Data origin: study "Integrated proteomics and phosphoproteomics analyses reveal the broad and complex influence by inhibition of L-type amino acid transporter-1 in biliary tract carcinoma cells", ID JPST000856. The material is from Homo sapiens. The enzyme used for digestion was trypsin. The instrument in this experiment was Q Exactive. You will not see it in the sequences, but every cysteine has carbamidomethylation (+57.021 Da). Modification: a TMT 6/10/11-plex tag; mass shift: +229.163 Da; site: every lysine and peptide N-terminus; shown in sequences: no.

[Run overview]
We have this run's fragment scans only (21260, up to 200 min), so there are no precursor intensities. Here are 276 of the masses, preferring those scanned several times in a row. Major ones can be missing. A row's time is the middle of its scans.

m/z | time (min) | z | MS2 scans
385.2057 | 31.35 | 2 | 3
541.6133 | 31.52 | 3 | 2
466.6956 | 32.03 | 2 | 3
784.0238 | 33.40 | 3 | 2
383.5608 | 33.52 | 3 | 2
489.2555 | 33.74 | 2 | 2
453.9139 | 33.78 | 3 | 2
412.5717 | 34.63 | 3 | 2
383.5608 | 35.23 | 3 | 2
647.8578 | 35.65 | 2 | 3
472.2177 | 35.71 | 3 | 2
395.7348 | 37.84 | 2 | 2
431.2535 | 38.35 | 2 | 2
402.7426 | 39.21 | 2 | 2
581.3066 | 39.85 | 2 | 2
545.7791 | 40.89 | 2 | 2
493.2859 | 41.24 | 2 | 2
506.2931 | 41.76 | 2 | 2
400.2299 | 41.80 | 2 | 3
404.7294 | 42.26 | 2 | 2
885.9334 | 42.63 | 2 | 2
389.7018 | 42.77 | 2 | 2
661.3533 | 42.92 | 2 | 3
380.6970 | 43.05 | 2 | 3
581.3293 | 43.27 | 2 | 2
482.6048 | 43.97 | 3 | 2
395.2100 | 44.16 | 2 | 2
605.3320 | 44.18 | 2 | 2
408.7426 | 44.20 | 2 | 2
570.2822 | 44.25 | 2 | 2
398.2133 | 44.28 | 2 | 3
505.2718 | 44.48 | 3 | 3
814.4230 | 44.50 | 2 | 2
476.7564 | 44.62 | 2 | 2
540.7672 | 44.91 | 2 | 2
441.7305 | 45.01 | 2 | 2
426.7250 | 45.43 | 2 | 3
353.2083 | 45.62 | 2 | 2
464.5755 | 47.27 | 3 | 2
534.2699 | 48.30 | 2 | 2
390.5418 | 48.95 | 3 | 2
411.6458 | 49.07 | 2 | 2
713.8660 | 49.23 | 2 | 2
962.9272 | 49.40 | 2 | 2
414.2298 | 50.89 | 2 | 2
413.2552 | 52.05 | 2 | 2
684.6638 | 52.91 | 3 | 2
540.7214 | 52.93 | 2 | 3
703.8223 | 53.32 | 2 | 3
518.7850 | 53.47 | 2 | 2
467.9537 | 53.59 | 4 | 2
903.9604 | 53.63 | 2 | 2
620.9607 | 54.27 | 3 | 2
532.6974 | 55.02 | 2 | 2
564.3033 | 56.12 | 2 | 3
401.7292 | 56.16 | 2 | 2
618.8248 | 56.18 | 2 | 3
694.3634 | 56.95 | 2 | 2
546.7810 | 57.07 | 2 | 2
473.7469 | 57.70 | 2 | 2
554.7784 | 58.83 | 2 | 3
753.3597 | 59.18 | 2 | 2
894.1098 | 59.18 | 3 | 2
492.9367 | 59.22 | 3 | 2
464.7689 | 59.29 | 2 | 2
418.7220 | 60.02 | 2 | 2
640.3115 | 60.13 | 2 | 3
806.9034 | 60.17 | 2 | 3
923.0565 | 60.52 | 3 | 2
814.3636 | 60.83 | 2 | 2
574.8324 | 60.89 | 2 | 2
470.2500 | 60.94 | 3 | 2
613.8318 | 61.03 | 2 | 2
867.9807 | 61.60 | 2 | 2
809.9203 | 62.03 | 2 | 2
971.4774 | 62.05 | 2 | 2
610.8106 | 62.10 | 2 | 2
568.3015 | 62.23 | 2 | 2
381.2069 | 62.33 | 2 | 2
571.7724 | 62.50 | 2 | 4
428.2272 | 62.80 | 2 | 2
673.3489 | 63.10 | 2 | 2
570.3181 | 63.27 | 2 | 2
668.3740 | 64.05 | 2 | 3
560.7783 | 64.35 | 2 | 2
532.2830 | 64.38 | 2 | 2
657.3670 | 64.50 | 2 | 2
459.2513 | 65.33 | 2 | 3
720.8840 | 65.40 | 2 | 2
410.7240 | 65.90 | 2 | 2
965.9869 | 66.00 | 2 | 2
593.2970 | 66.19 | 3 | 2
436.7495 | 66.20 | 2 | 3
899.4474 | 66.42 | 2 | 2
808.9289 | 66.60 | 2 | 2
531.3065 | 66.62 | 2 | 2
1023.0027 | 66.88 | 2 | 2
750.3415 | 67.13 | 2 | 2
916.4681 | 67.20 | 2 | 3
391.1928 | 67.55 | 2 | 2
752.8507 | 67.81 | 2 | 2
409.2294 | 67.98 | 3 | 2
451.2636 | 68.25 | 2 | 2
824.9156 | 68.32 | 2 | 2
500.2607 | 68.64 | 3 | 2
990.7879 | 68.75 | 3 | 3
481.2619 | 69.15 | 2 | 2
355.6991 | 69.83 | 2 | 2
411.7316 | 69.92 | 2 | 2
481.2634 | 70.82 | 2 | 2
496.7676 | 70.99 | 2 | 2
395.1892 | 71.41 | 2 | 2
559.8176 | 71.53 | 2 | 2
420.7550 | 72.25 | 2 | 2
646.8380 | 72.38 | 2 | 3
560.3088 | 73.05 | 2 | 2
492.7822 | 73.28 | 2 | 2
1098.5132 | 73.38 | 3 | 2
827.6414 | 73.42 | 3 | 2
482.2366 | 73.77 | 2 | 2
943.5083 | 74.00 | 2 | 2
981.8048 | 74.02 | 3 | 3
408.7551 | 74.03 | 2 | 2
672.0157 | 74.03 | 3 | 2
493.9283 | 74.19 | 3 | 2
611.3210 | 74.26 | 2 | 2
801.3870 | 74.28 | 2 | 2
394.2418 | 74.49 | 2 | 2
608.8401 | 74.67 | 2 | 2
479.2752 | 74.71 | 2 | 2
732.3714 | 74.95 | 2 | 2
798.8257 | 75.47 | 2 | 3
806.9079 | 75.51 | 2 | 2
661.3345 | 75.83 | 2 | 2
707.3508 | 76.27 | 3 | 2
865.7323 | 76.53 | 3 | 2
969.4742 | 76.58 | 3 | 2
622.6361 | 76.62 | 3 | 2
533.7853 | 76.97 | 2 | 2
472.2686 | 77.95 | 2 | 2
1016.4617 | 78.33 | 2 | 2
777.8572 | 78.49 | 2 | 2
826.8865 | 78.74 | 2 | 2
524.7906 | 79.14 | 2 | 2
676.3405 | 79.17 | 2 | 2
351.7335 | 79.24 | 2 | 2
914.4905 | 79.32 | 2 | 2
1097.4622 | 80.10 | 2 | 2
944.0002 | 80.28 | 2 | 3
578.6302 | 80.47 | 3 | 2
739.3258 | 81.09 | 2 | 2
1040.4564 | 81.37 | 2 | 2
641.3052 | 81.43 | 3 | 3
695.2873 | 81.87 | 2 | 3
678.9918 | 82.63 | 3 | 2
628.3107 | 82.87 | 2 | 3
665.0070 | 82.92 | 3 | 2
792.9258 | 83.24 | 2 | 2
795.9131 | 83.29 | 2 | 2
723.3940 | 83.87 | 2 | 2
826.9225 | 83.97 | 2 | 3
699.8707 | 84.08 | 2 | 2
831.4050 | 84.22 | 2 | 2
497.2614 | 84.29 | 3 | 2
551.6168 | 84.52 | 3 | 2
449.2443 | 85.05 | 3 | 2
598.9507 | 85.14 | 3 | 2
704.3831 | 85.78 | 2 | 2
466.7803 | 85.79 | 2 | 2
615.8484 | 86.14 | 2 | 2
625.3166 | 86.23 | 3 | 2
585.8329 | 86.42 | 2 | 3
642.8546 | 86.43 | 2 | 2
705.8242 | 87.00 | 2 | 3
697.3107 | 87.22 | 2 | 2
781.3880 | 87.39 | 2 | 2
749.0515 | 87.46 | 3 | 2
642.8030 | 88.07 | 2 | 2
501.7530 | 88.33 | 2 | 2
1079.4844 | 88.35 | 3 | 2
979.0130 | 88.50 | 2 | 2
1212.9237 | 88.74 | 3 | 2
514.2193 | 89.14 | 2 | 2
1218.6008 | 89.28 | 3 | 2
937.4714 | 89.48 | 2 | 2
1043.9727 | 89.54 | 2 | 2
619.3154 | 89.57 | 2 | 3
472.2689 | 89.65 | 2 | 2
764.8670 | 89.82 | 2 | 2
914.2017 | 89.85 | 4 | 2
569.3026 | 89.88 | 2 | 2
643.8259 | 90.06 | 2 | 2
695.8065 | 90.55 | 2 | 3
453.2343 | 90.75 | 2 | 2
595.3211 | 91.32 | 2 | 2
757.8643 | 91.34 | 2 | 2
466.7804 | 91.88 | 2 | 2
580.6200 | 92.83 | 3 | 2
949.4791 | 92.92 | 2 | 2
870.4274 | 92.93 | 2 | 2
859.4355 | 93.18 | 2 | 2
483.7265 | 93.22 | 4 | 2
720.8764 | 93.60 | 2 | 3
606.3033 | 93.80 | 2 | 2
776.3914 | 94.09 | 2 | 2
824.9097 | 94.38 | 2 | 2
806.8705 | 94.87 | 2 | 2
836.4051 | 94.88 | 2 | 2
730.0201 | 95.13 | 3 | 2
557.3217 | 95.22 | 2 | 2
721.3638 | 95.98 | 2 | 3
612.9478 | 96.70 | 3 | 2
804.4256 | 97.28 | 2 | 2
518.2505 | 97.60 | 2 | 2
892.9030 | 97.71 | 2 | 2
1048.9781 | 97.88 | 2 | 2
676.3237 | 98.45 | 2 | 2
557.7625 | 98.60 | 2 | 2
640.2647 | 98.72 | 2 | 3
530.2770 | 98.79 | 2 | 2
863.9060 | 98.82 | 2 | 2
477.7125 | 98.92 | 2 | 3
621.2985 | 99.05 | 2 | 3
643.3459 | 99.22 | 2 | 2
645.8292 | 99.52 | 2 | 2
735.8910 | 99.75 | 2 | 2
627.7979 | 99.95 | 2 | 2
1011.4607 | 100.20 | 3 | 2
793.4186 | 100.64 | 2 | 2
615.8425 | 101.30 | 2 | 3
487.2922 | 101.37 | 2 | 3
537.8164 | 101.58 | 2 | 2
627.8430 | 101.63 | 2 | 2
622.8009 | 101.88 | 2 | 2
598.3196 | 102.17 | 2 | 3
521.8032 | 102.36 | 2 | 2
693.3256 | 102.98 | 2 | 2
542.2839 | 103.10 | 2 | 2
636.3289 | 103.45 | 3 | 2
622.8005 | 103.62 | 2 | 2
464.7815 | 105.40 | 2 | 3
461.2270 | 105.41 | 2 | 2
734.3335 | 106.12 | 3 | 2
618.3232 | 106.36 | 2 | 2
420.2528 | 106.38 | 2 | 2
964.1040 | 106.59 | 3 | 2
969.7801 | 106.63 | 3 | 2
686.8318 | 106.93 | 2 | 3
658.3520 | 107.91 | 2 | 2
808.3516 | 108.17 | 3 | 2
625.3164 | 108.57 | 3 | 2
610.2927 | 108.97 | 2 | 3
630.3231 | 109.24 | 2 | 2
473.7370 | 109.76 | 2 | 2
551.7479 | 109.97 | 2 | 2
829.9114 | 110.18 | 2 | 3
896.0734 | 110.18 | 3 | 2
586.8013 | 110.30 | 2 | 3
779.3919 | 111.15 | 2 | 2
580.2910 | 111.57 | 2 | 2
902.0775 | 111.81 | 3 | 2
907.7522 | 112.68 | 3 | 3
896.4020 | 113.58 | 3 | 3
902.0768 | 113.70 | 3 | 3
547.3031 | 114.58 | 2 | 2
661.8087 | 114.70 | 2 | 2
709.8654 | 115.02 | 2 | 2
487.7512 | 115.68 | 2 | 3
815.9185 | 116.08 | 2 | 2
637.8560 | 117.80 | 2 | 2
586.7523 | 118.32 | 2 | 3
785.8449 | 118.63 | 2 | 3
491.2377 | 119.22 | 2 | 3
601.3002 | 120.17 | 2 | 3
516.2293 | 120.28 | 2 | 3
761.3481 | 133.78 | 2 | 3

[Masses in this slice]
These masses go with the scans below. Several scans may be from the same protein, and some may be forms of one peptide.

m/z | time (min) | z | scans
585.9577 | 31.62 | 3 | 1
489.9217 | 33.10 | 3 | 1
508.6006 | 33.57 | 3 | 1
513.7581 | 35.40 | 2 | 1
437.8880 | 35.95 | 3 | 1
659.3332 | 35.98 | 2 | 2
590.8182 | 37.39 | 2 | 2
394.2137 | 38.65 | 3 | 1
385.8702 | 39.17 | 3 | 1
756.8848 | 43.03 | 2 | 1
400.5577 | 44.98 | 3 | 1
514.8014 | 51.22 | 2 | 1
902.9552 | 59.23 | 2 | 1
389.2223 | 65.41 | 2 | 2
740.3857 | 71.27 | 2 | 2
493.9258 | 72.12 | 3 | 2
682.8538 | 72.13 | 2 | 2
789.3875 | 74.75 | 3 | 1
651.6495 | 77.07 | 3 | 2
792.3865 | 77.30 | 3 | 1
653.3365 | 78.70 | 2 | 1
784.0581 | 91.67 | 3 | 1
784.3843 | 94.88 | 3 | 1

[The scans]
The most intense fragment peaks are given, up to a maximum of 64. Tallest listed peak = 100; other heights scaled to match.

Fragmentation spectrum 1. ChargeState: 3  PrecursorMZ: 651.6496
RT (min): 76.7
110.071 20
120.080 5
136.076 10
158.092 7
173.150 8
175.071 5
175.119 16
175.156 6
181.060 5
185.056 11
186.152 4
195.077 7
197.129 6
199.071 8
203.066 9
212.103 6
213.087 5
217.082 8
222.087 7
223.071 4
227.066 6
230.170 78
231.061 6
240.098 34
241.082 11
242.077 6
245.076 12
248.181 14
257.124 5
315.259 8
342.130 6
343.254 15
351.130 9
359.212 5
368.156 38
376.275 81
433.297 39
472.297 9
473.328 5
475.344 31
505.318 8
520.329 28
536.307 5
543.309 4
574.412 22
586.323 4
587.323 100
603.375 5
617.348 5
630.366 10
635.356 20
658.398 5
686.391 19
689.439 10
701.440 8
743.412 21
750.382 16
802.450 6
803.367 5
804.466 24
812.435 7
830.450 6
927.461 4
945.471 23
Plausible peptides:
#1 IEDVGSDEEDDSGK	99%
Protein: Heat shock protein HSP 90-beta (HSP90AB1, P08238) (or a close relative)
Assigned peaks: 376.275 y1 +K, 433.297 y2 +G, 520.329 y3 +S, 635.356 y4 +D, 750.382 y5 +D, 343.254 b1 +I, 472.297 b2 +E, 587.323 b3 +D, 686.391 b4 +V, 743.412 b5 +G, 830.450 b6 +S, 945.471 b7 +D, 617.348 y4-H2O, 812.435 b6-H2O, 927.461 b7-H2O, 315.259 a1, 658.398 a4, 802.450 a6, 175.071 int. SD-CO, 185.056 int. SD-H2O, 203.066 int. SD, 217.082 int. ED-CO, 227.066 int. ED-H2O, 231.061 int. DD, 245.076 int. ED, 230.170 intact tag

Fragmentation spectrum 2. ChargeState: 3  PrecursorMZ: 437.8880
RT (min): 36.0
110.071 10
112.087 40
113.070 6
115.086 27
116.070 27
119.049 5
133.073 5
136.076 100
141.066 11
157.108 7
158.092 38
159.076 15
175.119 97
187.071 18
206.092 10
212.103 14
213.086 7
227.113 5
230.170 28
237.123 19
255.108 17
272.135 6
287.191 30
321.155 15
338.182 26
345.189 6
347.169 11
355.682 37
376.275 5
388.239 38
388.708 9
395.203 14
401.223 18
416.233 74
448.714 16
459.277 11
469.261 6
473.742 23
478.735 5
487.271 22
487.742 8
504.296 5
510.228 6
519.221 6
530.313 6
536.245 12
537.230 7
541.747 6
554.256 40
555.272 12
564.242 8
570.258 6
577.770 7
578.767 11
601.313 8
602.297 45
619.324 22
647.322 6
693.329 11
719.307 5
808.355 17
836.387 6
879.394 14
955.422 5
Plausible peptides:
#1 GEADRDTYR	99%
Protein: Small ribosomal subunit protein eS10 (RPS10, P46783)
Assigned peaks: 175.119 y1 +R, 338.182 y2 +Y, 554.256 y4 +DT, 355.682 y5^2+ +R, 448.714 y7^2+ +AD, 287.191 b1 +G, 416.233 b2 +E, 487.271 b3 +A, 602.297 b4 +D, 487.742 b7^2+ +RDT, 157.108 y1-H2O, 158.092 y1-NH3, 321.155 y2-NH3, 536.245 y4-H2O, 537.230 y4-NH3, 693.329 y5-NH3, 347.169 y5-NH3^2+, 808.355 y6-NH3, 879.394 y7-NH3, 469.261 b3-H2O, 478.735 b7-H2O^2+, 388.239 a2, 459.277 a3, 159.076 int. AD-CO, 187.071 int. AD, 272.135 int. DR, 112.087 R-NH3 immonium, 136.076 Y immonium, 230.170 intact tag

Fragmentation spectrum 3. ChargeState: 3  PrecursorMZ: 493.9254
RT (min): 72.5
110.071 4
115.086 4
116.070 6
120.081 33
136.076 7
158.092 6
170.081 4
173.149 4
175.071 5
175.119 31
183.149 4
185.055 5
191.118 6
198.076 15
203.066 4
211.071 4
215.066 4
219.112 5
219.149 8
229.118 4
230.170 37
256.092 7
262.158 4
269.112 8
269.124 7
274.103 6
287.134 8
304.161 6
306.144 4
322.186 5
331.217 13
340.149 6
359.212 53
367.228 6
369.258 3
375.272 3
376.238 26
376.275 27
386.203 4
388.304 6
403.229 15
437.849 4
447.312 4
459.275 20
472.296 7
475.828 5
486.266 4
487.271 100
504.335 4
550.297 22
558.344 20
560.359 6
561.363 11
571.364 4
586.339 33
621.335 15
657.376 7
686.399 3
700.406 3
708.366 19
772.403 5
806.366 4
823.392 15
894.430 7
Plausible peptides:
#1 EQVAN(+0.98)SAFVER	99%
Protein: Heat shock protein HSP 90-beta (HSP90AB1, P08238) (or a close relative)
Assigned peaks: 175.119 y1 +R, 304.161 y2 +E, 403.229 y3 +V, 550.297 y4 +F, 621.335 y5 +A, 708.366 y6 +S, 823.392 y7 +N(+0.98), 894.430 y8 +A, 359.212 b1 +E, 487.271 b2 +Q, 586.339 b3 +V, 657.376 b4 +A, 772.403 b5 +N(+0.98), 158.092 y1-NH3, 287.134 y2-NH3, 386.203 y3-NH3, 806.366 y7-NH3, 331.217 a1, 459.275 a2, 558.344 a3, 175.071 int. N(+0.98)S-CO, 185.055 int. N(+0.98)S-H2O, 191.118 int. AF-CO, 203.066 int. N(+0.98)S, 219.112 int. AF, 229.118 int. VE, 256.092 int. AN(+0.98)S-H2O, 274.103 int. AN(+0.98)S, 306.144 int. SAF, 120.081 F immonium, 230.170 intact tag

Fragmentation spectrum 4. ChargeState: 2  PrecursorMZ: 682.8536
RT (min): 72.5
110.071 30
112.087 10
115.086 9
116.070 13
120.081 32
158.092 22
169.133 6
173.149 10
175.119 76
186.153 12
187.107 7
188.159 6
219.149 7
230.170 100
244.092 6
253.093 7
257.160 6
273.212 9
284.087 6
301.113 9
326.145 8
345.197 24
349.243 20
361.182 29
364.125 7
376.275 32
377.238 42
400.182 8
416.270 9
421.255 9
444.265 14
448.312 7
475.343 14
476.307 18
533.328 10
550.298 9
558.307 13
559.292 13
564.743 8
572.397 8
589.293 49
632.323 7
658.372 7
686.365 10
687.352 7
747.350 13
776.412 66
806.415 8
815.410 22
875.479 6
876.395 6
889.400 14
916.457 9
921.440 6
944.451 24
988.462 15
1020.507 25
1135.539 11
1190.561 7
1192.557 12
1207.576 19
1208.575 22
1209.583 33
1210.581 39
Plausible peptides:
#1 FVGQDVEGER	99%
Protein: CTP synthase 1 (CTPS1, P17812)
Assigned peaks: 175.119 y1 +R, 361.182 y3 +GE, 589.293 y5 +VE, 889.400 y8 +GQD, 988.462 y9 +V, 377.238 b1 +F, 476.307 b2 +V, 533.328 b3 +G, 776.412 b5 +QD, 875.479 b6 +V, 158.092 y1-NH3, 349.243 a1, 448.312 a2, 301.113 int. GQD, 400.182 int. VGQD, 112.087 R-NH3 immonium, 120.081 F immonium, 230.170 intact tag

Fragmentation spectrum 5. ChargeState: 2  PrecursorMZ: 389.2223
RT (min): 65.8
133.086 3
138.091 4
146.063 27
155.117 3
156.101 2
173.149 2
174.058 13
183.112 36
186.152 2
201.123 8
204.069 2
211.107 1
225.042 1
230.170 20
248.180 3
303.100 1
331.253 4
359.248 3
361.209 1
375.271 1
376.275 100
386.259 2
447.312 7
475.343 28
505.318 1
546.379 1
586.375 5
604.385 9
Plausible peptides: no reliable match

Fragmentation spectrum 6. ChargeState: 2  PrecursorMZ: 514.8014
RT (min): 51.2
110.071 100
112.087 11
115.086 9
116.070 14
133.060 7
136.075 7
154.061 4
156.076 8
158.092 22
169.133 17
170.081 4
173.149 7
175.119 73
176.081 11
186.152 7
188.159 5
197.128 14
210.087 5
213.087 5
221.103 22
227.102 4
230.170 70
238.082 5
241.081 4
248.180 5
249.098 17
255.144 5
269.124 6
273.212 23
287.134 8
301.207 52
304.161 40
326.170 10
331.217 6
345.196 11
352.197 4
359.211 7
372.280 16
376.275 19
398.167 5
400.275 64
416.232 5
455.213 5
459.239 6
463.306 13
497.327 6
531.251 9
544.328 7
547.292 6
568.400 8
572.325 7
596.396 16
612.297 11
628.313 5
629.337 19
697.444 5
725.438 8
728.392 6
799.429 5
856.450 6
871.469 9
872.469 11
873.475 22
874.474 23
Plausible peptides:
#1 GLPLDER	45%
Protein: Ankyrin repeat domain-containing protein 66 (ANKRD66, B4E2M5), if the peptide is right
Assigned peaks: 175.119 y1 +R, 304.161 y2 +E, 400.275 b2 +GL, 497.327 b3 +P, 725.438 b5 +LD, 158.092 y1-NH3, 287.134 y2-NH3, 612.297 y5-NH3, 372.280 a2, 697.444 a5, 326.170 int. PLD, 455.213 int. PLDE, 112.087 R-NH3 immonium, 230.170 intact tag

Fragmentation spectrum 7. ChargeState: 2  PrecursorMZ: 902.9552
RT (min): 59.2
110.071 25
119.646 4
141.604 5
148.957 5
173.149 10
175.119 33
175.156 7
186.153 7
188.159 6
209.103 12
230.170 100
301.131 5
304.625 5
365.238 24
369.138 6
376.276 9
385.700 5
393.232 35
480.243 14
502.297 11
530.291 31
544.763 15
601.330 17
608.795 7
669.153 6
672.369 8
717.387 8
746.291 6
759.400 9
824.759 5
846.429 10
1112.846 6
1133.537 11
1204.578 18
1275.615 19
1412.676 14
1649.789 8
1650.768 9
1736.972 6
Plausible peptides:
#1 YHAASAEEQATIER	99%
Protein: Small ribosomal subunit protein uS7m (MRPS7, Q9Y2R9)
Assigned peaks: 175.119 y1 +R, 717.387 y6, 846.429 y7 +E, 1133.537 y10 +SAE, 1204.578 y11 +A, 1275.615 y12 +A, 1412.676 y13 +H, 393.232 b1 +Y, 530.291 b2 +H, 601.330 b3 +A, 672.369 b4 +A, 759.400 b5 +S, 480.243 b7^2+ +AE, 544.763 b8^2+ +E, 608.795 b9^2+ +Q, 365.238 a1, 502.297 a2, 209.103 int. HA, 110.071 H immonium, 230.170 intact tag

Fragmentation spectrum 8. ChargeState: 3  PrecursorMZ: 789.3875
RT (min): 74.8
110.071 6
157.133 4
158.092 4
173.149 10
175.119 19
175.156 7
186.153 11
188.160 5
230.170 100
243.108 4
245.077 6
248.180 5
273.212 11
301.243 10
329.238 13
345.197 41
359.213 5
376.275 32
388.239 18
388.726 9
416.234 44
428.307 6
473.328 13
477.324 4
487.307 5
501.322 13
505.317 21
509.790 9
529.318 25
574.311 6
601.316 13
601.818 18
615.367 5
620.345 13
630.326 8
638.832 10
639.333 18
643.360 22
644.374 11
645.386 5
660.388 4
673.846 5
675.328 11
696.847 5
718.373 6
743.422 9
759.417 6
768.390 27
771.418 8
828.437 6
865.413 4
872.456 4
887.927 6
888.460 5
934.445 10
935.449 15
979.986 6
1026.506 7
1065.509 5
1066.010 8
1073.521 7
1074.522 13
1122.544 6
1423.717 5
Plausible peptides:
#1 DAINQGM(+15.99)DEELERDEK	99%
Protein: Pyruvate dehydrogenase E1 component subunit beta, mitochondrial (PDHB, P11177)
Assigned peaks: 376.275 y1 +K, 505.317 y2 +E, 620.345 y3 +D, 388.726 y4^2+ +R, 509.790 y6^2+ +LE, 574.311 y7^2+ +E, 638.832 y8^2+ +E, 345.197 b1 +D, 416.234 b2 +A, 529.318 b3 +I, 643.360 b4 +N, 771.418 b5 +Q, 828.437 b6 +G, 487.307 y2-H2O, 759.417 y4-NH3, 888.460 y5-NH3, 1026.506 b8-CH4SO, 388.239 a2, 501.322 a3, 615.367 a4, 743.422 a5, 230.170 intact tag

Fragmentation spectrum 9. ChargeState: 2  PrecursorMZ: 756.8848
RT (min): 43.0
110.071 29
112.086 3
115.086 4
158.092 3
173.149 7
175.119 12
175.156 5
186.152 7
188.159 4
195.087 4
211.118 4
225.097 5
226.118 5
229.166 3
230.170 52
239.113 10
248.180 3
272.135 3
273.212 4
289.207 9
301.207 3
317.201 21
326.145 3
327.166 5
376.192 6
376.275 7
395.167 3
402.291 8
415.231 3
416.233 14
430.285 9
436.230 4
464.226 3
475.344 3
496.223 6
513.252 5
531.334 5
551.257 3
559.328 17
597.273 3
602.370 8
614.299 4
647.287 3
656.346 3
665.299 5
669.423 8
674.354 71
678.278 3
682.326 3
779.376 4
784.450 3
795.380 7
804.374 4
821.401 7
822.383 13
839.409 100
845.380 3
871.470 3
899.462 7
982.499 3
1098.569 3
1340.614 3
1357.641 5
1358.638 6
Plausible peptides:
#1 SLEDPQTHSNR	99%
Protein: Heat shock protein HSP 90-beta (HSP90AB1, P08238)
Assigned peaks: 175.119 y1 +R, 376.192 y3 +SN, 513.252 y4 +H, 614.299 y5 +T, 839.409 y7 +PQ, 317.201 b1 +S, 430.285 b2 +L, 559.328 b3 +E, 674.354 b4 +D, 899.462 b6 +PQ, 158.092 y1-NH3, 272.135 y2-NH3, 496.223 y4-NH3, 597.273 y5-NH3, 821.401 y7-H2O, 822.383 y7-NH3, 656.346 b4-H2O, 982.499 b7-H2O, 289.207 a1, 402.291 a2, 531.334 a3, 871.470 a6, 211.118 int. TH-CO, 225.097 int. HS, 226.118 int. PQ, 239.113 int. TH, 326.145 int. THS, 327.166 int. PQT, 464.226 int. PQTH, 551.257 int. PQTHS, 665.299 int. PQTHSN, 110.071 H immonium, 112.086 R-NH3 immonium, 230.170 intact tag

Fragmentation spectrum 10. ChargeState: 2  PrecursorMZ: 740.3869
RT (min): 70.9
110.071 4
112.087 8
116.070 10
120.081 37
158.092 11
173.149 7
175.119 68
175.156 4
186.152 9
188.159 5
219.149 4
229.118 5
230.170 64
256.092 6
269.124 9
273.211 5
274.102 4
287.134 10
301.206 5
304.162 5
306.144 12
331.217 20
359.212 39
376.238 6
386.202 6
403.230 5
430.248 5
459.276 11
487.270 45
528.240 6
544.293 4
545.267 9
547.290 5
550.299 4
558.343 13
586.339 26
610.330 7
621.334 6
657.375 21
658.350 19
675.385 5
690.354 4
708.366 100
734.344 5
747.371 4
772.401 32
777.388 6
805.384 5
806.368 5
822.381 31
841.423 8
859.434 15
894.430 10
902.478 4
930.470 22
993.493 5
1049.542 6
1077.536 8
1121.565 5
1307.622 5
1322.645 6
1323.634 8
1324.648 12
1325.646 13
The same neutral mass as scan 3, in a different charge state, but 2 min earlier. Shared peaks include scan 3's b5, y1, y2, y3, y4, y5, y6 and y8.
Plausible peptides:
#1 EQVAN(+0.98)SAFVER	99%
Protein: Heat shock protein HSP 90-beta (HSP90AB1, P08238) (or a close relative)
Assigned peaks: 175.119 y1 +R, 304.162 y2 +E, 403.230 y3 +V, 550.299 y4 +F, 621.334 y5 +A, 708.366 y6 +S, 894.430 y8 +AN(+0.98), 993.493 y9 +V, 1121.565 y10 +Q, 359.212 b1 +E, 487.270 b2 +Q, 586.339 b3 +V, 657.375 b4 +A, 772.401 b5 +N(+0.98), 859.434 b6 +S, 930.470 b7 +A, 1077.536 b8 +F, 158.092 y1-NH3, 287.134 y2-NH3, 386.202 y3-NH3, 690.354 y6-H2O, 805.384 y7-H2O, 806.368 y7-NH3, 841.423 b6-H2O, 331.217 a1, 459.276 a2, 558.343 a3, 902.478 a7, 1049.542 a8, 229.118 int. VE, 256.092 int. AN(+0.98)S-H2O, 274.102 int. AN(+0.98)S, 306.144 int. SAF, 112.087 R-NH3 immonium, 120.081 F immonium, 230.170 intact tag

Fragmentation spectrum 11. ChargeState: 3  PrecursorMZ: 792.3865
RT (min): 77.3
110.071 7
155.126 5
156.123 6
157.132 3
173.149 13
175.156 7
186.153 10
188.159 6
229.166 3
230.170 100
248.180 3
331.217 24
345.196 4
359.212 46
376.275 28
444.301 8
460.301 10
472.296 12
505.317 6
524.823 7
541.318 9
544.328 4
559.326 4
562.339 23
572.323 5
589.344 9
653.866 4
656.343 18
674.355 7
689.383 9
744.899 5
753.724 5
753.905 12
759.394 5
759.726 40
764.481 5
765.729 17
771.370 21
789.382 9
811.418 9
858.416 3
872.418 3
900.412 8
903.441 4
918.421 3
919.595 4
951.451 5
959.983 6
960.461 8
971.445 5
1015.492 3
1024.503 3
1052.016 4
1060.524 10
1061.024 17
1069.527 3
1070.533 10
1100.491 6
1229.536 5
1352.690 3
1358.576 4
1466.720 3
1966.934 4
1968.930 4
Plausible peptides:
#1 EIS(+79.97)DDEAEEEKGEK	99%
Protein: Heat shock protein HSP 90-beta (HSP90AB1, P08238) (or a close relative)
Assigned peaks: 376.275 y1 +K, 505.317 y2 +E, 562.339 y3 +G, 919.595 y4 +K, 460.301 y4^2+, 524.823 y5^2+ +E, 589.344 y6^2+ +E, 653.866 y7^2+ +E, 689.383 y8^2+ +A, 753.905 y9^2+ +E, 811.418 y10^2+ +D, 359.212 b1 +E, 472.296 b2 +I, 544.328 y3-H2O, 744.899 y9-H2O^2+, 903.441 y12-H3PO4^2+, 959.983 y13-H3PO4^2+, 541.318 b3-H3PO4, 656.343 b4-H3PO4, 771.370 b5-H3PO4, 900.412 b6-H3PO4, 971.445 b7-H3PO4, 1100.491 b8-H3PO4, 1229.536 b9-H3PO4, 1358.576 b10-H3PO4, 858.416 b11-H3PO4^2+, 951.451 b13-H3PO4^2+, 331.217 a1, 444.301 a2, 759.726 p-H3PO4^3+, 230.170 intact tag

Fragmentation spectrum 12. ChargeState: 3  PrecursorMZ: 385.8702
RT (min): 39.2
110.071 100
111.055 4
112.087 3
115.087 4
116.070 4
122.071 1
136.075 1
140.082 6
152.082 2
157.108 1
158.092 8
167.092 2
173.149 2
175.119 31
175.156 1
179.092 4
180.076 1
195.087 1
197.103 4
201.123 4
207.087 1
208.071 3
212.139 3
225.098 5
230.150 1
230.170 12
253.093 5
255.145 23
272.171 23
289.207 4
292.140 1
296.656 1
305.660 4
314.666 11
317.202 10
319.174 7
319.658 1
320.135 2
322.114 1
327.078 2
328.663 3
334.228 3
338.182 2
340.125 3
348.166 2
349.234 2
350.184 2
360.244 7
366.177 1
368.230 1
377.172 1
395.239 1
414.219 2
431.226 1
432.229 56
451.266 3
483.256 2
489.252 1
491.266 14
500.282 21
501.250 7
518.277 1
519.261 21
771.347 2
Plausible peptides:
#1 SDSHDIPR	99%
Protein: Heme A synthase COX15 (COX15, Q7KZN9)
Assigned peaks: 175.119 y1 +R, 272.171 y2 +P, 500.282 y4 +DI, 319.174 y5^2+ +H, 317.202 b1 +S, 432.229 b2 +D, 519.261 b3 +S, 328.663 b4^2+ +H, 771.347 b5 +D, 157.108 y1-H2O, 158.092 y1-NH3, 255.145 y2-NH3, 368.230 y3-NH3, 483.256 y4-NH3, 414.219 b2-H2O, 501.250 b3-H2O, 319.658 b4-H2O^2+, 377.172 b5-H2O^2+, 289.207 a1, 491.266 a3, 197.103 int. SH-CO, 207.087 int. SH-H2O, 225.098 int. SH, 253.093 int. HD, 322.114 int. DSH-H2O, 340.125 int. DSH, 366.177 int. HDI, 110.071 H immonium, 112.087 R-NH3 immonium, 230.170 intact tag

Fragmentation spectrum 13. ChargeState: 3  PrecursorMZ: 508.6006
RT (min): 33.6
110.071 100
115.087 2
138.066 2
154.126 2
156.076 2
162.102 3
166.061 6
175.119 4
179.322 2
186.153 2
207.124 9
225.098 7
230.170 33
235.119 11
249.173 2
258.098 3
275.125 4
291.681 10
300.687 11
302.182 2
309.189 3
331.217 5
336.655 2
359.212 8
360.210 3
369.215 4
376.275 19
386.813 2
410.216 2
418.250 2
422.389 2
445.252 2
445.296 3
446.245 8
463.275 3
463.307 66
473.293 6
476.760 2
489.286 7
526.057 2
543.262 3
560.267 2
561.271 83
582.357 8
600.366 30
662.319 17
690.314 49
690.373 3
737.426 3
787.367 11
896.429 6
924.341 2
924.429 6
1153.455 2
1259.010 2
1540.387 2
Plausible peptides:
#1 ESDEPHHSK	99%
Protein: Isoform 2 of Coiled-coil domain-containing protein 50 (CCDC50, Q8IVM0-2) (or a close relative)
Assigned peaks: 376.275 y1 +K, 463.307 y2 +S, 600.366 y3 +H, 300.687 y3^2+, 737.426 y4 +H, 369.215 y4^2+, 359.212 b1 +E, 446.245 b2 +S, 561.271 b3 +D, 690.314 b4 +E, 787.367 b5 +P, 924.429 b6 +H, 445.296 y2-H2O, 582.357 y3-H2O, 291.681 y3-H2O^2+, 360.210 y4-H2O^2+, 543.262 b3-H2O, 331.217 a1, 418.250 a2, 662.319 a4, 896.429 a6, 207.124 int. PH-CO, 225.098 int. HS, 235.119 int. PH, 275.125 int. HH, 110.071 H immonium, 230.170 intact tag

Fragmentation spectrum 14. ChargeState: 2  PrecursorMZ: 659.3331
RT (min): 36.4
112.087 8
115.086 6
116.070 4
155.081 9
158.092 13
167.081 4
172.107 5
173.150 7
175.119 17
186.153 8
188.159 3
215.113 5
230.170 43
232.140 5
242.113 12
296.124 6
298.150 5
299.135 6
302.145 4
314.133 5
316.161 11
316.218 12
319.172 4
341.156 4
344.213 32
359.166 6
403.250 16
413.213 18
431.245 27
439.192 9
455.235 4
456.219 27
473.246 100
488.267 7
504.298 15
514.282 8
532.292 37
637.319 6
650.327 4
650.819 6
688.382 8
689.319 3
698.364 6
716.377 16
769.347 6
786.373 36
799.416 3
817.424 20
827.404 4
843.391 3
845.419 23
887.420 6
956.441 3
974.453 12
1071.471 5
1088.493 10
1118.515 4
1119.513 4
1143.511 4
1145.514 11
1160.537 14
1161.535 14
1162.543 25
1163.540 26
Plausible peptides:
#1 NSTPSEPGSGR	99%
Protein: Hepatoma-derived growth factor (HDGF, P51858)
Assigned peaks: 175.119 y1 +R, 232.140 y2 +G, 319.172 y3 +S, 473.246 y5 +PG, 689.319 y7 +SE, 786.373 y8 +P, 887.420 y9 +T, 974.453 y10 +S, 344.213 b1 +N, 431.245 b2 +S, 532.292 b3 +T, 716.377 b5 +PS, 845.419 b6 +E, 158.092 y1-NH3, 215.113 y2-NH3, 302.145 y3-NH3, 359.166 y4-NH3, 455.235 y5-H2O, 456.219 y5-NH3, 769.347 y8-NH3, 956.441 y10-H2O, 514.282 b3-H2O, 698.364 b5-H2O, 827.404 b6-H2O, 316.218 a1, 403.250 a2, 504.298 a3, 688.382 a5, 817.424 a6, 650.327 p-H2O^2+, 650.819 p-NH3^2+, 155.081 int. PG, 242.113 int. PGS, 296.124 int. PSE-H2O, 299.135 int. PGSG, 314.133 int. PSE, 112.087 R-NH3 immonium, 230.170 intact tag

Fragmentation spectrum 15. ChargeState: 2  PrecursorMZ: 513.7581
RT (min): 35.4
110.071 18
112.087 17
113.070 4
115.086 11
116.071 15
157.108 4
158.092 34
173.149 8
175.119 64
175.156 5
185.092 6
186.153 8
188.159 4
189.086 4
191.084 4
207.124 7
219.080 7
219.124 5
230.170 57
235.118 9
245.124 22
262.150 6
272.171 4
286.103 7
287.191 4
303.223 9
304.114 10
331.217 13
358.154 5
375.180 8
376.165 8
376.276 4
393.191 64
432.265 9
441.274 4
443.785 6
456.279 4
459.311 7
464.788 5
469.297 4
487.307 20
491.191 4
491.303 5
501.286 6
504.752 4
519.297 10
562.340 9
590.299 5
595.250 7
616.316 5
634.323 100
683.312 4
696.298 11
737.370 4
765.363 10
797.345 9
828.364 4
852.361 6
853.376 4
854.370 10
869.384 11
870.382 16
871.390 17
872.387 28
Plausible peptides:
#1 TTSDMSR	99%
Protein: RNA-binding protein NOB1 (NOB1, Q9ULX3)
Assigned peaks: 175.119 y1 +R, 262.150 y2 +S, 393.191 y3 +M, 595.250 y5 +SD, 696.298 y6 +T, 331.217 b1 +T, 432.265 b2 +T, 519.297 b3 +S, 634.323 b4 +D, 765.363 b5 +M, 157.108 y1-H2O, 158.092 y1-NH3, 245.124 y2-NH3, 375.180 y3-H2O, 376.165 y3-NH3, 491.191 y4-NH3, 501.286 b3-H2O, 616.316 b4-H2O, 303.223 a1, 491.303 a3, 737.370 a5, 504.752 p-H2O^2+, 189.086 int. TS, 191.084 int. MS-CO, 219.080 int. MS, 286.103 int. TSD-H2O, 304.114 int. TSD, 112.087 R-NH3 immonium, 230.170 intact tag

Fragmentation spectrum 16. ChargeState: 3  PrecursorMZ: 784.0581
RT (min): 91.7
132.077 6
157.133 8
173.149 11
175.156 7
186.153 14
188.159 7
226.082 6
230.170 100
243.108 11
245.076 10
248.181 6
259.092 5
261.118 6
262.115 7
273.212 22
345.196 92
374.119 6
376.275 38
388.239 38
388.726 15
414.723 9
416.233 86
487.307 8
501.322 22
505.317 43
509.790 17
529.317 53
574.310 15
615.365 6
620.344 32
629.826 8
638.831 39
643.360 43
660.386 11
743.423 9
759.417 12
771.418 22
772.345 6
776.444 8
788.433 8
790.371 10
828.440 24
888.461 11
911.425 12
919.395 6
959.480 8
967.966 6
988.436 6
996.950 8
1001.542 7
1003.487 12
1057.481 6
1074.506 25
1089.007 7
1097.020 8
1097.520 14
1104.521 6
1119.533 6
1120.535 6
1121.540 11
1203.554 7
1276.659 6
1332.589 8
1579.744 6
Against scan 8, the neutral mass is about 15.99 Da lighter. Shared peaks include scan 8's b6, y1, y2, y3, y4^2+, y6^2+, y7^2+ and y8^2+.
Plausible peptides:
#1 DAINQGMDEELERDEK	99%
Protein: Pyruvate dehydrogenase E1 component subunit beta, mitochondrial (PDHB, P11177)
Assigned peaks: 376.275 y1 +K, 505.317 y2 +E, 620.344 y3 +D, 776.444 y4 +R, 388.726 y4^2+, 509.790 y6^2+ +LE, 574.310 y7^2+ +E, 1276.659 y8 +E, 638.831 y8^2+, 1579.744 y11 +GMD, 790.371 y11^2+, 911.425 y13^2+ +NQ, 967.966 y14^2+ +I, 1003.487 y15^2+ +A, 345.196 b1 +D, 416.233 b2 +A, 529.317 b3 +I, 643.360 b4 +N, 771.418 b5 +Q, 828.440 b6 +G, 959.480 b7 +M, 1074.506 b8 +D, 1203.554 b9 +E, 1332.589 b10 +E, 487.307 y2-H2O, 759.417 y4-NH3, 888.461 y5-NH3, 1001.542 y6-NH3, 629.826 y8-H2O^2+, 1057.481 b8-NH3, 388.239 a2, 501.322 a3, 615.365 a4, 743.423 a5, 243.108 int. NQ, 245.076 int. DE, 259.092 int. EE, 374.119 int. DEE, 230.170 intact tag

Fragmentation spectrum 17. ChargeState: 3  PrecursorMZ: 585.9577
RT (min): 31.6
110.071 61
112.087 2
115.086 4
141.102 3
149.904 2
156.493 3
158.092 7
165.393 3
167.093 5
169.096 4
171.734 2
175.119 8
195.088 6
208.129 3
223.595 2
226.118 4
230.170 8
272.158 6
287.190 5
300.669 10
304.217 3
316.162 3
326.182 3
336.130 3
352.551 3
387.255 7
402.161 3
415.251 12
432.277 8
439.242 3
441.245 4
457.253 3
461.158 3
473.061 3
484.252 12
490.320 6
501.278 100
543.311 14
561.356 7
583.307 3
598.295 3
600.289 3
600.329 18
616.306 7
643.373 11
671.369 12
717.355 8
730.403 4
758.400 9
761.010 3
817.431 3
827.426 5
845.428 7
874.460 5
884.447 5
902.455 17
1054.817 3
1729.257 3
Plausible peptides:
#1 GQQGASSGHTDPAGTR	99%
Protein: DNA repair-scaffolding protein (SPIDR, Q14159)
Assigned peaks: 175.119 y1 +R, 501.278 y5, 616.306 y6 +D, 717.355 y7 +T, 287.190 b1 +G, 415.251 b2 +Q, 543.311 b3 +Q, 600.329 b4 +G, 671.369 b5 +A, 758.400 b6 +S, 845.428 b7 +S, 902.455 b8 +G, 158.092 y1-NH3, 316.162 y3-NH3, 484.252 y5-NH3, 598.295 y6-H2O, 583.307 b4-NH3, 827.426 b7-H2O, 884.447 b8-H2O, 387.255 a2, 643.373 a5, 730.403 a6, 874.460 a8, 141.102 int. PA-CO, 167.093 int. GH-CO, 169.096 int. PA, 195.088 int. GH, 226.118 int. PAG, 110.071 H immonium, 112.087 R-NH3 immonium, 230.170 intact tag

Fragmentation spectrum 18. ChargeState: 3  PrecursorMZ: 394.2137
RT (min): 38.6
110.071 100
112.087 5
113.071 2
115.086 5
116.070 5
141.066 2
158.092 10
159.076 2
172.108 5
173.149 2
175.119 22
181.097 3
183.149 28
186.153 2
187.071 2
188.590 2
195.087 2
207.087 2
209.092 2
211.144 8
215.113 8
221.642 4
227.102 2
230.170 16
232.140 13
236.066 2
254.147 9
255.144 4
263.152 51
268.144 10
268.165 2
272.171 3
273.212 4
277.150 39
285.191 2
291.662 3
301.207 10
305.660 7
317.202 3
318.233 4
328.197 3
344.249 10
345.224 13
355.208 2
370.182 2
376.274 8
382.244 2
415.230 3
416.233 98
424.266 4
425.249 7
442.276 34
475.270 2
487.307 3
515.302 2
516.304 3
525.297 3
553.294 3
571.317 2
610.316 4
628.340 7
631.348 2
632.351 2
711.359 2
Plausible peptides:
#1 ADHGEPIGR	99%
Protein: Heat shock protein HSP 90-beta (HSP90AB1, P08238) (or a close relative)
Assigned peaks: 175.119 y1 +R, 232.140 y2 +G, 345.224 y3 +I, 442.276 y4 +P, 221.642 y4^2+, 571.317 y5 +E, 628.340 y6 +G, 301.207 b1 +A, 416.233 b2 +D, 553.294 b3 +H, 277.150 b3^2+, 610.316 b4 +G, 305.660 b4^2+, 370.182 b5^2+ +E, 158.092 y1-NH3, 215.113 y2-NH3, 328.197 y3-NH3, 424.266 y4-H2O, 425.249 y4-NH3, 268.144 b3-H2O^2+, 273.212 a1, 525.297 a3, 159.076 int. GE-CO, 183.149 int. PI-CO, 187.071 int. GE, 195.087 int. HG, 209.092 int. EP-H2O, 211.144 int. PI, 227.102 int. EP, 268.165 int. PIG, 110.071 H immonium, 112.087 R-NH3 immonium, 230.170 intact tag

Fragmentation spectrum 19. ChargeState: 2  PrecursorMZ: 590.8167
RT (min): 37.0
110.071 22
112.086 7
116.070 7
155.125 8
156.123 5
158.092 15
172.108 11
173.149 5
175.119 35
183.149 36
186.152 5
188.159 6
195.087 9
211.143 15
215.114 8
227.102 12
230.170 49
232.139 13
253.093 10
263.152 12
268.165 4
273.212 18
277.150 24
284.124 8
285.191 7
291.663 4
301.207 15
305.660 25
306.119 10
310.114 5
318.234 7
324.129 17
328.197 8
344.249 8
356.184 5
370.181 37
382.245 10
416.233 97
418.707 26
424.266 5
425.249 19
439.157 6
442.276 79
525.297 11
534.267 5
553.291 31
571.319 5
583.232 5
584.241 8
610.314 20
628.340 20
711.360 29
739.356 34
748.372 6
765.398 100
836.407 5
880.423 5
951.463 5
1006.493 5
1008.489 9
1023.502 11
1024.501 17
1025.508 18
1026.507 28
Same neutral mass as scan 18, in a different charge state, but 2 min earlier. Shared peaks include scan 18's b4, b4^2+, b5^2+, y1, y2, y4, y5 and y6.
Plausible peptides:
#1 ADHGEPIGR	99%
Protein: Heat shock protein HSP 90-beta (HSP90AB1, P08238) (or a close relative)
Assigned peaks: 175.119 y1 +R, 232.139 y2 +G, 442.276 y4 +PI, 571.319 y5 +E, 628.340 y6 +G, 765.398 y7 +H, 880.423 y8 +D, 301.207 b1 +A, 416.233 b2 +D, 553.291 b3 +H, 610.314 b4 +G, 305.660 b4^2+, 739.356 b5 +E, 370.181 b5^2+, 836.407 b6 +P, 418.707 b6^2+, 158.092 y1-NH3, 215.114 y2-NH3, 328.197 y3-NH3, 424.266 y4-H2O, 425.249 y4-NH3, 748.372 y7-NH3, 273.212 a1, 525.297 a3, 711.360 a5, 183.149 int. PI-CO, 195.087 int. HG, 211.143 int. PI, 227.102 int. EP, 253.093 int. DH, 268.165 int. PIG, 284.124 int. GEP, 306.119 int. HGE-H2O, 310.114 int. DHG, 324.129 int. HGE, 439.157 int. DHGE, 110.071 H immonium, 112.086 R-NH3 immonium, 230.170 intact tag

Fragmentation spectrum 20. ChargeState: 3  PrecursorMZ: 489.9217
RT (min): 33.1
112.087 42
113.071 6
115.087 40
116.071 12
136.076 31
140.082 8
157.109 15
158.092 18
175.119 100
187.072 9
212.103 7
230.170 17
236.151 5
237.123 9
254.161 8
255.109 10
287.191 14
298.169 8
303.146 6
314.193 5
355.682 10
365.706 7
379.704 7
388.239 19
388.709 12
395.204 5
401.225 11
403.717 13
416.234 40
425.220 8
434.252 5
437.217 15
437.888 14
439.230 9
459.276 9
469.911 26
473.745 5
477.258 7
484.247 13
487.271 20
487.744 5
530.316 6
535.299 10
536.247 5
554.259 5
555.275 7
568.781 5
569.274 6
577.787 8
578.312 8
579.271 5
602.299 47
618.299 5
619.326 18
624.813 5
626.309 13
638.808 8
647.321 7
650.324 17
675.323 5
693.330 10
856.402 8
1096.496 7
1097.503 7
Compared with scan 2, the neutral mass is about 156.10 Da heavier. Recurring here: scan 2's b1, b2, b3, b4, b7^2+ and y1.
Plausible peptides:
#1 GEADRDTYRR	99%
Protein: Small ribosomal subunit protein eS10 (RPS10, P46783)
Assigned peaks: 175.119 y1 +R, 298.169 y4^2+ +TYR, 355.682 y5^2+ +D, 287.191 b1 +G, 416.234 b2 +E, 487.271 b3 +A, 602.299 b4 +D, 379.704 b5^2+ +R, 437.217 b6^2+ +D, 487.744 b7^2+ +T, 569.274 b8^2+ +Y, 647.321 b9^2+ +R, 157.109 y1-H2O, 158.092 y1-NH3, 314.193 y2-NH3, 477.258 y3-NH3, 693.330 y5-NH3, 425.220 y6-NH3^2+, 856.402 b6-NH3, 638.808 b9-NH3^2+, 388.239 a2, 459.276 a3, 484.247 p-NH3^3+, 187.072 int. AD, 536.247 int. RDTY, 112.087 R-NH3 immonium, 136.076 Y immonium, 230.170 intact tag

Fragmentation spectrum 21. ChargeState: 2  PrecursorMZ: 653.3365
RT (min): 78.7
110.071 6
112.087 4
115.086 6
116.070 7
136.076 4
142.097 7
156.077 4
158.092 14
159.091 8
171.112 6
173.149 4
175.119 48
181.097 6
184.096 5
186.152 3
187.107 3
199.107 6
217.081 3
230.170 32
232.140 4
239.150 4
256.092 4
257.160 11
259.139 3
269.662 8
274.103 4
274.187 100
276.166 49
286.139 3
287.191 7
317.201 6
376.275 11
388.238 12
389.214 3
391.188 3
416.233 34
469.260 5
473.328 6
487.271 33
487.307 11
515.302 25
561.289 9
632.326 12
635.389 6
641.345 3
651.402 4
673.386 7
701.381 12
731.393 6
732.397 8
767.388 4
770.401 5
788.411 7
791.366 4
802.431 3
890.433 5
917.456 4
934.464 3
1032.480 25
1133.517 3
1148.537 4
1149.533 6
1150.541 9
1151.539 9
Plausible peptides:
#1 GEVWSEDVR	99%
Protein: Mitochondrial intermediate peptidase (MIPEP, Q99797)
Assigned peaks: 175.119 y1 +R, 274.187 y2 +V, 389.214 y3 +D, 791.366 y6 +WSE, 890.433 y7 +V, 287.191 b1 +G, 416.233 b2 +E, 515.302 b3 +V, 701.381 b4 +W, 788.411 b5 +S, 917.456 b6 +E, 1032.480 b7 +D, 158.092 y1-NH3, 257.160 y2-NH3, 770.401 b5-H2O, 388.238 a2, 487.307 a3, 673.386 a4, 217.081 int. SE, 112.087 R-NH3 immonium, 159.091 W immonium, 230.170 intact tag

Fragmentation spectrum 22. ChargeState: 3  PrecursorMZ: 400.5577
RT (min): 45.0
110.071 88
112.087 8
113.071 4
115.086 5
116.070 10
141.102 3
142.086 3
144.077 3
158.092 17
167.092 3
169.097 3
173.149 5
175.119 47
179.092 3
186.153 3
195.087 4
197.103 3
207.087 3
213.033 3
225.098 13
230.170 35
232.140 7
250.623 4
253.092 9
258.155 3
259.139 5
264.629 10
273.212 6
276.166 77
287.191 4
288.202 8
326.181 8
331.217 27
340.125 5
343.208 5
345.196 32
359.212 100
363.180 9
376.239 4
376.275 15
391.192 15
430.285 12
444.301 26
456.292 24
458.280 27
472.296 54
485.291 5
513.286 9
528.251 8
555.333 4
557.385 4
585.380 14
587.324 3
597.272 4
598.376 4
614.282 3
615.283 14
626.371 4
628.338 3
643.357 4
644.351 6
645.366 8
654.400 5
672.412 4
Plausible peptides:
#1 EIISHDTR	99%
Protein: NADH-cytochrome b5 reductase 3 (CYB5R3, P00387)
Assigned peaks: 175.119 y1 +R, 276.166 y2 +T, 391.192 y3 +D, 528.251 y4 +H, 264.629 y4^2+, 615.283 y5 +S, 359.212 b1 +E, 472.296 b2 +I, 585.380 b3 +I, 672.412 b4 +S, 158.092 y1-NH3, 258.155 y2-H2O, 259.139 y2-NH3, 597.272 y5-H2O, 654.400 b4-H2O, 331.217 a1, 444.301 a2, 557.385 a3, 197.103 int. SH-CO, 207.087 int. SH-H2O, 225.098 int. SH, 253.092 int. HD, 340.125 int. SHD, 110.071 H immonium, 112.087 R-NH3 immonium, 230.170 intact tag

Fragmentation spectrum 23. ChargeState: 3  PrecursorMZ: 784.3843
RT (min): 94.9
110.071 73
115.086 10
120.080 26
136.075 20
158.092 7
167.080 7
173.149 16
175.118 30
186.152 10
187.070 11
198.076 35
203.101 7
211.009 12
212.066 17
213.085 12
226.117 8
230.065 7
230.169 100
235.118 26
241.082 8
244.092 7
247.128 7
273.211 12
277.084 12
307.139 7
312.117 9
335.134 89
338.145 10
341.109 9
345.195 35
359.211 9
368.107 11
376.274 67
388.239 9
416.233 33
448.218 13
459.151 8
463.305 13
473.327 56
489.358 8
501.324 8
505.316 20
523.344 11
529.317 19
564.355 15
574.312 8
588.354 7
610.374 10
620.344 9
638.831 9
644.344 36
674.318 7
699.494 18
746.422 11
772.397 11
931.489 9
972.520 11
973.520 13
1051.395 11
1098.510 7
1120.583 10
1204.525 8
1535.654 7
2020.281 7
Compared with scan 16, the neutral mass is about 0.98 Da heavier. Shared peaks include scan 16's b1, b2, b3, y1, y2, y3, y7^2+ and y8^2+. Moved by the same mass: that scan's b4 to 644.344, b5 to 772.397, b9 to 1204.525.
Plausible peptides:
#1 DAIN(+0.98)QGMDEELERDEK	99%
Protein: Pyruvate dehydrogenase E1 component subunit beta, mitochondrial (PDHB, P11177)
Assigned peaks: 376.274 y1 +K, 505.316 y2 +E, 620.344 y3 +D, 574.312 y7^2+, 638.831 y8^2+ +E, 345.195 b1 +D, 416.233 b2 +A, 529.317 b3 +I, 644.344 b4 +N(+0.98), 772.397 b5 +Q, 1204.525 b9, 388.239 a2, 501.324 a3, 230.169 intact tag

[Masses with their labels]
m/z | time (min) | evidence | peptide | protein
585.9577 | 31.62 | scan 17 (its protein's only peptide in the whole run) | GQQGASSGHTDPAGTR | SPIDR (rests on one peptide)
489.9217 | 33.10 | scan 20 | GEADRDTYRR | RPS10
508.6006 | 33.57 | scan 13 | ESDEPHHSK | CCDC50 (or a close relative)
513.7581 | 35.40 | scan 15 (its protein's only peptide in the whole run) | TTSDMSR | NOB1 (rests on one peptide)
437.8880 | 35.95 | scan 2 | GEADRDTYR | RPS10
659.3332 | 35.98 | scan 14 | NSTPSEPGSGR | HDGF
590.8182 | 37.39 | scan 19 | ADHGEPIGR | HSP90AB1 (or a close relative)
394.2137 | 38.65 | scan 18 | ADHGEPIGR | HSP90AB1 (or a close relative)
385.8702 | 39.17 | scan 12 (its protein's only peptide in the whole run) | SDSHDIPR | COX15 (rests on one peptide)
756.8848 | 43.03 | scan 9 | SLEDPQTHSNR | HSP90AB1
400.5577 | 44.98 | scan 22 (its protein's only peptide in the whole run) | EIISHDTR | CYB5R3 (rests on one peptide)
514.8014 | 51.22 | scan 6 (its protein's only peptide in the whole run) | GLPLDER (only a guess) | ANKRD66, if the peptide is right (rests on one peptide)
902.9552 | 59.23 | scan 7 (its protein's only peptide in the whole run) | YHAASAEEQATIER | MRPS7 (rests on one peptide)
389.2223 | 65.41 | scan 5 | unlabelled | -
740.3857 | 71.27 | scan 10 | EQVAN(+0.98)SAFVER | HSP90AB1 (or a close relative)
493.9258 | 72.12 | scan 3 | EQVAN(+0.98)SAFVER | HSP90AB1 (or a close relative)
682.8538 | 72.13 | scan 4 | FVGQDVEGER | CTPS1
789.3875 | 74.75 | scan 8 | DAINQGM(+15.99)DEELERDEK | PDHB
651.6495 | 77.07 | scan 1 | IEDVGSDEEDDSGK | HSP90AB1 (or a close relative)
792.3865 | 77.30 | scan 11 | EIS(+79.97)DDEAEEEKGEK | HSP90AB1 (or a close relative)
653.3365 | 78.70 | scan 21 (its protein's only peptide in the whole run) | GEVWSEDVR | MIPEP (rests on one peptide)
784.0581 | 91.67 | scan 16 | DAINQGMDEELERDEK | PDHB
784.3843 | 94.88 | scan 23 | DAIN(+0.98)QGMDEELERDEK | PDHB

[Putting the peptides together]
- Scans 1, 3, 9, 10, 11, 18 and 19: 5 peptides of Heat shock protein HSP 90-beta (HSP90AB1, P08238). These scans cover residues 169-177, 224-237, 250-263, 492-502 and 669-679 of its 724 residues. 4 of the peptides could also come from a close relative.
- Scans 2 and 20: 2 peptides of Small ribosomal subunit protein eS10 (RPS10, P46783). These scans cover residues 120-129 of its 165 residues.